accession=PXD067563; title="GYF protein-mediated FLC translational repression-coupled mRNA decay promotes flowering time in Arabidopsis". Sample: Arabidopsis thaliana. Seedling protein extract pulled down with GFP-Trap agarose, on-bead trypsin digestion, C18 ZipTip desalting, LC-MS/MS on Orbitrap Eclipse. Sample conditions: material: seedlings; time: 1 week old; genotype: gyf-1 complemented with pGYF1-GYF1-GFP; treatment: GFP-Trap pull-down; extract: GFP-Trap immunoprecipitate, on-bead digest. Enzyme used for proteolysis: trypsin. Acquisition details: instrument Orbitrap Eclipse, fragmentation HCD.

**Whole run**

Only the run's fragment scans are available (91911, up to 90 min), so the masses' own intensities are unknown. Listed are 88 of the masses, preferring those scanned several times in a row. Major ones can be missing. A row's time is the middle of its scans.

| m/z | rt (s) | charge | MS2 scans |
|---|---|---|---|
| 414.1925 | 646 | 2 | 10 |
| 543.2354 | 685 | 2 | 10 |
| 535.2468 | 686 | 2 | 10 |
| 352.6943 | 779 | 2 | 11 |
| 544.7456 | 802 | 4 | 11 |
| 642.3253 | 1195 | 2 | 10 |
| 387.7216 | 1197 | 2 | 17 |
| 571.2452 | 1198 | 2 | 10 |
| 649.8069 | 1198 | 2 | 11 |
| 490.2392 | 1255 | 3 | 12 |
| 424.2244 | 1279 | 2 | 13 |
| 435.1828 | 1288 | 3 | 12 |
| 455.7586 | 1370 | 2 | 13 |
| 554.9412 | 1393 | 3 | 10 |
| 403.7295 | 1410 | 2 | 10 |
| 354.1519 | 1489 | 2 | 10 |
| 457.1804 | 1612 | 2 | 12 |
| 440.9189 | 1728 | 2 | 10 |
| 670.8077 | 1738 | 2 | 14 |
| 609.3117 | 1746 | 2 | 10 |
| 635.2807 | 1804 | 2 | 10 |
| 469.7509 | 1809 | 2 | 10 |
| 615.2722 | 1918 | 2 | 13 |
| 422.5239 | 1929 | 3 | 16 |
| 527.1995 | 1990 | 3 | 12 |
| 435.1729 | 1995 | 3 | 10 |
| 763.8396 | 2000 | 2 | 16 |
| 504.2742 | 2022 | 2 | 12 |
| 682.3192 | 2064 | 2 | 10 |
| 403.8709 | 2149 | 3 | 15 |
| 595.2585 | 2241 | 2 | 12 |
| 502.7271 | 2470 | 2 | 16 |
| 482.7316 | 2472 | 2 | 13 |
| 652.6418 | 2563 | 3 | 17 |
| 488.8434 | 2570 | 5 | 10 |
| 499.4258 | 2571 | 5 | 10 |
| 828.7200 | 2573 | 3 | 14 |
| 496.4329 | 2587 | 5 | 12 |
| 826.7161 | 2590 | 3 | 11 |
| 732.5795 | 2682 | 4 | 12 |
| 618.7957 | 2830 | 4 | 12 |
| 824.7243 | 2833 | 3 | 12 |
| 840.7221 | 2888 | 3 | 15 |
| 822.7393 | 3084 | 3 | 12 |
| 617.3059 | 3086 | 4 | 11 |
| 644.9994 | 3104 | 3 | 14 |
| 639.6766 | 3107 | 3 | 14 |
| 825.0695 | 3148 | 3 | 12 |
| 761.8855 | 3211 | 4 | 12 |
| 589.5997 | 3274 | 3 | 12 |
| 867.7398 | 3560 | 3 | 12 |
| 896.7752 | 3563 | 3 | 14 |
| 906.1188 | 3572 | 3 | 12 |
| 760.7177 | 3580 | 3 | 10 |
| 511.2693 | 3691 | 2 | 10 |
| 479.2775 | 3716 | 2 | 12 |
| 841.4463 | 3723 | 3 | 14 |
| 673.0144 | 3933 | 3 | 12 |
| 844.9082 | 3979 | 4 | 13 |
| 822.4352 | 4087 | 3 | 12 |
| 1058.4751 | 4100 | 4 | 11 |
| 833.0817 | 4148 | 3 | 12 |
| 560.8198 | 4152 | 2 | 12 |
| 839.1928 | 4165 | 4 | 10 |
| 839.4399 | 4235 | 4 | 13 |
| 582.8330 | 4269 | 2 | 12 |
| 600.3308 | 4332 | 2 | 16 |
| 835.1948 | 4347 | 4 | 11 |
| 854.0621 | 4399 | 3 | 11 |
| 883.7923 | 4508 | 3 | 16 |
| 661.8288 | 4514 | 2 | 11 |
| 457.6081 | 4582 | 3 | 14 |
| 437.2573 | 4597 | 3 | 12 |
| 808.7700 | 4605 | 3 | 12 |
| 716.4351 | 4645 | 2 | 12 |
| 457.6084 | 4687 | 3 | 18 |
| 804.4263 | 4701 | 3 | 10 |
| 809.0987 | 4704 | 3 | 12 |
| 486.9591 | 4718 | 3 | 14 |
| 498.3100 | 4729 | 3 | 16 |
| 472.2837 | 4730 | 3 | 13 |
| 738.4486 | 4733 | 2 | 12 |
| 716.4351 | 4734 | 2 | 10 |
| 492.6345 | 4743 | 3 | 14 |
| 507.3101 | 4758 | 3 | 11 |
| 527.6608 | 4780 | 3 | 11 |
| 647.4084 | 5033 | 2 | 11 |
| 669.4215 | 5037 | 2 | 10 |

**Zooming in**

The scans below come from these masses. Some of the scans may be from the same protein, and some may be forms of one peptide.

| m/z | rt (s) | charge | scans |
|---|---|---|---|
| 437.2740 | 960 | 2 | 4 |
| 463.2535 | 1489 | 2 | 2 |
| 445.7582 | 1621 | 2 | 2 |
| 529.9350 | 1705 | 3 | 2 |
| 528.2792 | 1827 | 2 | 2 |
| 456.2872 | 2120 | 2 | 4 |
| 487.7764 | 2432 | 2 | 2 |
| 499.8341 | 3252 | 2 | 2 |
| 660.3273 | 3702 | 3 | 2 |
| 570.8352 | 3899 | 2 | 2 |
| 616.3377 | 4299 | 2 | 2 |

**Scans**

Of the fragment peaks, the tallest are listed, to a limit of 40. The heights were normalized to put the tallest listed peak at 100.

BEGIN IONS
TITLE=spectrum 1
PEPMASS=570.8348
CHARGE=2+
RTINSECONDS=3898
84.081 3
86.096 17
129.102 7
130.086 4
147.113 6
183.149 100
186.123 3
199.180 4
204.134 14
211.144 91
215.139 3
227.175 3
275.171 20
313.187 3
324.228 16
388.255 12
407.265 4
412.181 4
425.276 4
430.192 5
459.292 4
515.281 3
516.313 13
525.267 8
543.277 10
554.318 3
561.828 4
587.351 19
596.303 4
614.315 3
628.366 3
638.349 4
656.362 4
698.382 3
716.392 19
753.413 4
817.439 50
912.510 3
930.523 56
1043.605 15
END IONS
Proposed peptide: PLLTEAGAIAGK
Est. probability: 99%
Protein: Glutaredoxin-C2 (GRXC2, Q9FNE2)
Annotation: 84.08 immonium K-NH3, 86.10 immonium L/I, 129.10 y1-H2O, 130.09 y1-NH3, 147.11 y1, 183.15 a2, 186.12 y2-H2O, 199.18 int LL-CO, 204.13 y2, 211.14 b2, 215.14 int LT, 227.18 int LL, 275.17 y3, 313.19 int AGAI, 324.23 b3, 388.26 y4, 407.27 b4-H2O, 425.28 b4, 459.29 y5, 516.31 y6, 554.32 b5, 561.83 prec-H2O²⁺, 587.35 y7, 698.38 y8-H2O, 716.39 y8, 753.41 b8, 817.44 y9, 912.51 y10-H2O, 930.52 y10, 1043.61 y11

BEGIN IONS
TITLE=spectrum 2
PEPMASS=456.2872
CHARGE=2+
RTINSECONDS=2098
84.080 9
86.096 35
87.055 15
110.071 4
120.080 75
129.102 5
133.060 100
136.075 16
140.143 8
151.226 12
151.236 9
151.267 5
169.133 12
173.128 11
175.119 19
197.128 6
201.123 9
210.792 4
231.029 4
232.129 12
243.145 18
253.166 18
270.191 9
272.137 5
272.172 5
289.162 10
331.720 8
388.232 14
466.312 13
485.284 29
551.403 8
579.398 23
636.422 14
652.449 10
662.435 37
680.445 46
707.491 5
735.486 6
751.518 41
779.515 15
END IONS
Proposed peptide: IRPVLTVN
Est. probability: 98%
Protein: Elongation factor 2 (LOS1, Q9ASR1)
Annotation: 86.10 immonium L/I, 87.06 immonium N, 133.06 y1, 169.13 int PV-CO, 173.13 int TV-CO, 197.13 int PV, 201.12 int TV, 232.13 y2, 253.17 b2-NH3, 270.19 b2, 331.72 b6-H2O²⁺, 466.31 b4, 551.40 a5, 579.40 b5, 652.45 a6, 662.44 b6-H2O, 680.45 b6, 751.52 a7, 779.52 b7

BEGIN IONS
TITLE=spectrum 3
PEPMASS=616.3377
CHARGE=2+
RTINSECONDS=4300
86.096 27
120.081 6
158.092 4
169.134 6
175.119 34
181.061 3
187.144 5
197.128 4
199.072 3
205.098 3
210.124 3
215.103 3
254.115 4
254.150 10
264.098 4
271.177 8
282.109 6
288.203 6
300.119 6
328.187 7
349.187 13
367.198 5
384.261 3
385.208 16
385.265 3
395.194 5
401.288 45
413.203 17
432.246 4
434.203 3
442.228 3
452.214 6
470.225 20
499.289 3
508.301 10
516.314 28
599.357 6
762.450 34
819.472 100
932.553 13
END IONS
Proposed peptide: EST[Dehydrated]LGFVDLLR
Est. probability: 45%
Other possibilities: ES[Dehydrated]TLGFVDLLR (35%); E[Dehydrated]STLGFVDLLR (10%)
The fragments leave the site open.
Protein: Ribulose bisphosphate carboxylase large chain (rbcL, O03042)
Annotation (top candidate): 86.10 immonium L/I, 120.08 immonium F, 158.09 y1-NH3, 169.13 int T[Dehydrated]L-CO, 175.12 y1, 197.13 int T[Dehydrated]L, 199.07 b2-H2O, 205.10 int GF, 215.10 int VD, 254.15 int T[Dehydrated]LG, 271.18 y2-NH3, 282.11 b3-H2O, 288.20 y2, 300.12 b3, 328.19 int VDL, 384.26 y3-NH3, 385.21 a4, 395.19 b4-H2O, 401.29 y3, 413.20 b4, 442.23 a5, 452.21 b5-H2O, 470.23 b5, 499.29 y4-NH3, 508.30 y9²⁺, 516.31 y4, 762.45 y6, 819.47 y7, 932.55 y8

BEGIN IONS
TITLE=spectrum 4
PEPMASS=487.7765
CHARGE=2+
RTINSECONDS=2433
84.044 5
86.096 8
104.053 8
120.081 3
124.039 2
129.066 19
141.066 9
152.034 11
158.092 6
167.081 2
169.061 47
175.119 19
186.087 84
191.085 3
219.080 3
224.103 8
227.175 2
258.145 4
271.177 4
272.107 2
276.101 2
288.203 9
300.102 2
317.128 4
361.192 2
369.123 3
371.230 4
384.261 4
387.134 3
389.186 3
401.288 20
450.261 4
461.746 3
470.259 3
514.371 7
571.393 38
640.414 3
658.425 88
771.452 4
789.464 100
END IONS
Proposed peptide: GQMSGILLR
Est. probability: 99%
Protein: NADPH-dependent thioredoxin reductase 3 (NTRC, O22229)
Annotation: 84.04 immonium Q-NH3, 86.10 immonium L/I, 104.05 immonium M, 158.09 a2, 169.06 b2-NH3, 175.12 y1, 186.09 b2, 191.09 int MS-CO, 219.08 int MS, 227.18 int IL, 258.15 int SGI, 271.18 y2-NH3, 276.10 int MSG, 288.20 y2, 300.10 b3-NH3, 317.13 b3, 371.23 int SGIL, 384.26 y3-NH3, 387.13 b4-NH3, 389.19 int MSGI, 401.29 y3, 450.26 y8-H2O²⁺, 514.37 y4, 571.39 y5, 640.41 y6-H2O, 658.43 y6, 771.45 y7-H2O, 789.46 y7

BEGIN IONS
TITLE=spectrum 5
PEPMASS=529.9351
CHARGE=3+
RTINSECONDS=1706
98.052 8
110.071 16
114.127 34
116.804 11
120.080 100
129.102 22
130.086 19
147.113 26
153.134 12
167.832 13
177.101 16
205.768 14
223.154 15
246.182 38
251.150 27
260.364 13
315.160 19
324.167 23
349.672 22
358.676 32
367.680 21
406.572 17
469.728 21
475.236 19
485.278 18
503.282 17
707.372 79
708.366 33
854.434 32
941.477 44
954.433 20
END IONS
Proposed peptide: LHSHATSFGFQEVK
Est. probability: 99%
Protein: 2-methoxy-6-polyprenyl-1,4-benzoquinol methylase, mitochondrial (COQ5, Q9LVC8)
Annotation: 110.07 immonium H, 120.08 immonium F, 129.10 y1-H2O, 130.09 y1-NH3, 147.11 y1, 223.15 a2, 246.18 y2, 251.15 b2, 315.16 b6-H2O²⁺, 324.17 b6²⁺, 358.68 b7-H2O²⁺, 367.68 b7²⁺, 469.73 b9²⁺, 475.24 b4, 485.28 y4-H2O, 503.28 y4, 707.37 y6, 854.43 y7, 941.48 y8

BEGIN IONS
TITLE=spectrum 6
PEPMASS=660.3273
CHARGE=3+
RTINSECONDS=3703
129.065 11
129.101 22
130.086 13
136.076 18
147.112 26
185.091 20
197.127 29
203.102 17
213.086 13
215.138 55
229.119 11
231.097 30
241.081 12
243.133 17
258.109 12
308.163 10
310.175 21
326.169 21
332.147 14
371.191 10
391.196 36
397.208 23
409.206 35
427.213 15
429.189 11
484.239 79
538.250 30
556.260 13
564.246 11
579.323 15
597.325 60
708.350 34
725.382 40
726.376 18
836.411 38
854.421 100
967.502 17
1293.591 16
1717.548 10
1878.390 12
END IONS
Proposed peptide: ELT[Dehydrated]TEIDNNIEQISSYK
Est. probability: 65%
Other possibilities: ELTT[Dehydrated]EIDNNIEQISSYK (20%)
The fragments leave the site open.
Protein: Keratin, type I cytoskeletal 10 (KRT10, P13645, Homo sapiens) (or a close relative), a common contaminant
Annotation (top candidate): 129.10 y1-H2O, 130.09 y1-NH3, 136.08 immonium Y, 147.11 y1, 185.09 int T[Dehydrated]T, 197.13 int LT[Dehydrated], 203.10 int TE-CO, 213.09 int TE-H2O, 215.14 a2, 229.12 int ID, 231.10 int TE, 243.13 b2, 258.11 int EQ, 308.16 b3-H2O, 310.18 y2, 326.17 b3, 371.19 int IEQ, 397.21 y3, 409.21 b4-H2O, 427.21 b4, 484.24 y4, 538.25 b5-H2O, 556.26 b5, 597.33 y5, 708.35 y6-NH3, 725.38 y6, 836.41 y7-H2O, 854.42 y7, 967.50 y8, 1293.59 y11-NH3

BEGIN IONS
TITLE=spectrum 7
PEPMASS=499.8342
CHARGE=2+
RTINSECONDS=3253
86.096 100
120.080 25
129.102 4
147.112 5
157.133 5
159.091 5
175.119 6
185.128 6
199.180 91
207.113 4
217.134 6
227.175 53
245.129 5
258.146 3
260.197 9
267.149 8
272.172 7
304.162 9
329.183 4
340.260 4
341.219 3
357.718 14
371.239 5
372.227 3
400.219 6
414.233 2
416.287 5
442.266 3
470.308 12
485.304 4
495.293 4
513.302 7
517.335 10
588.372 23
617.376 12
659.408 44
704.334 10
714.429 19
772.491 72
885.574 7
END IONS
Proposed peptide: LLLAATGVLK
Est. probability: 99%
Protein: DJ-1 protein homolog E (DJ1E, Q9ZV19)
Annotation: 86.10 immonium L/I, 129.10 y1-H2O, 147.11 y1, 157.13 int LA-CO, 185.13 int LA, 199.18 a2, 227.18 b2, 258.15 int TGV, 260.20 y2, 329.18 int ATGV, 340.26 b3, 416.29 y4, 517.34 y5, 588.37 y6, 659.41 y7, 772.49 y8, 885.57 y9

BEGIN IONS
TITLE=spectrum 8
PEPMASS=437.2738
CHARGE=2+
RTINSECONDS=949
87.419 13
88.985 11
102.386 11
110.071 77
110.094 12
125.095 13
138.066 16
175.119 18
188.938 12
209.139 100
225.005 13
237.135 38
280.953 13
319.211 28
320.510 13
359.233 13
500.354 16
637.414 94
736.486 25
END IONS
Proposed peptide: HVHLLVR
Est. probability: 98%
Protein: NADPH-dependent thioredoxin reductase 3 (NTRC, O22229)
Annotation: 110.07 immonium H, 175.12 y1, 209.14 a2, 237.14 b2, 319.21 y5²⁺, 500.35 y4, 637.41 y5, 736.49 y6

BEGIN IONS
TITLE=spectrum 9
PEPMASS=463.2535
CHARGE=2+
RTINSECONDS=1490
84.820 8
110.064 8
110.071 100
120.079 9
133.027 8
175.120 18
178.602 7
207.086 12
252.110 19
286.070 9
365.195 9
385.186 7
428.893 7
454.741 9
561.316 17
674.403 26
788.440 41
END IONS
Proposed peptide: HNLWVTR
Est. probability: 98%
Protein: Amine oxidase [copper-containing] zeta, peroxisomal (CuAOzeta, Q8L866)
Annotation: 110.07 immonium H, 175.12 y1, 252.11 b2, 365.20 b3, 454.74 prec-NH3²⁺, 561.32 y4, 674.40 y5, 788.44 y6

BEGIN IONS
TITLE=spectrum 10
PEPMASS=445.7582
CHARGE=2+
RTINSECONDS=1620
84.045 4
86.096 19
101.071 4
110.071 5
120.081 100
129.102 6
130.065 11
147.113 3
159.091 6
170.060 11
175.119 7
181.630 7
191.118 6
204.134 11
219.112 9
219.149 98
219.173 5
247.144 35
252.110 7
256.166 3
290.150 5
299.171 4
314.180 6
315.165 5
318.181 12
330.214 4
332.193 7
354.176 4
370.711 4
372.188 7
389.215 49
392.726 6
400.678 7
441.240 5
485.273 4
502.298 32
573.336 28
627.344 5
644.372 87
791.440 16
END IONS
Proposed peptide: VFAAIGQGK
Est. probability: 99%
Protein: DJ-1 protein homolog E (DJ1E, Q9ZV19)
Annotation: 84.05 immonium Q-NH3, 86.10 immonium L/I, 101.07 immonium Q, 120.08 immonium F, 129.10 y1-H2O, 147.11 y1, 191.12 int FA-CO, 204.13 y2, 219.11 int FA, 219.15 a2, 247.14 b2, 256.17 int AAI, 290.15 int FAA, 299.17 int IGQ, 314.18 y7-NH3²⁺, 315.17 y3-NH3, 318.18 b3, 332.19 y3, 372.19 y4-NH3, 389.22 b4, 485.27 y5-NH3, 502.30 b5, 573.34 y6, 627.34 y7-NH3, 644.37 y7, 791.44 y8

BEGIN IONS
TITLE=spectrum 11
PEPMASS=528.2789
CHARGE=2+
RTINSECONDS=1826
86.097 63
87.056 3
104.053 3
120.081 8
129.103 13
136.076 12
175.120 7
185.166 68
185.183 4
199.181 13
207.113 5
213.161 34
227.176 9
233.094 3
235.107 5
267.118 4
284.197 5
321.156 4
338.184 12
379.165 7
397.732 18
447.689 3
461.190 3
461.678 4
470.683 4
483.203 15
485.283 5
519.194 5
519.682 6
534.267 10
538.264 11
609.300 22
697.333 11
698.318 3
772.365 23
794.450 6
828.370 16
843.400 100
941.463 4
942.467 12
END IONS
Proposed peptide: IVAYAAEYR
Est. probability: 99%
Protein: Glutathione S-transferase U20 (GSTU20, Q8L7C9)
Annotation: 86.10 immonium L/I, 136.08 immonium Y, 175.12 y1, 185.17 a2, 207.11 int AY-CO, 213.16 b2, 235.11 int AY, 284.20 b3, 321.16 y2-NH3, 338.18 y2, 538.26 y4, 609.30 y5, 772.37 y6, 843.40 y7, 942.47 y8

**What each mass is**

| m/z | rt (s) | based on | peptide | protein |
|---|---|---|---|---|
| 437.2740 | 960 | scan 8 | HVHLLVR | NTRC |
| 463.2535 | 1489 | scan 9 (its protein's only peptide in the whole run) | HNLWVTR | CuAOzeta (rests on one peptide) |
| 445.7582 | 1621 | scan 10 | VFAAIGQGK | DJ1E |
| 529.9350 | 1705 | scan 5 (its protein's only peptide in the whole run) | LHSHATSFGFQEVK | COQ5 (rests on one peptide) |
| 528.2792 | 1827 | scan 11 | IVAYAAEYR | GSTU20 |
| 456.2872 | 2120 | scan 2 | IRPVLTVN | LOS1 |
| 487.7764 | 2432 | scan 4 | GQMSGILLR | NTRC |
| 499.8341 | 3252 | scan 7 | LLLAATGVLK | DJ1E |
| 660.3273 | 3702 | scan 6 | ELT[Dehydrated]TEIDNNIEQISSYK (site uncertain) | KRT10 of Homo sapiens (or a close relative), a contaminant |
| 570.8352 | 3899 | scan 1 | PLLTEAGAIAGK | GRXC2 |
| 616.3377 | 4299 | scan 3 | EST[Dehydrated]LGFVDLLR (site uncertain) | rbcL |

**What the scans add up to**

- Scans 4 and 8: 2 peptides of NADPH-dependent thioredoxin reductase 3 (NTRC, O22229). These scans cover residues 254-260 and 297-305 of its 529 residues.
- Scans 7 and 10: 2 peptides of DJ-1 protein homolog E (DJ1E, Q9ZV19). These scans cover residues 321-339 of its 398 residues.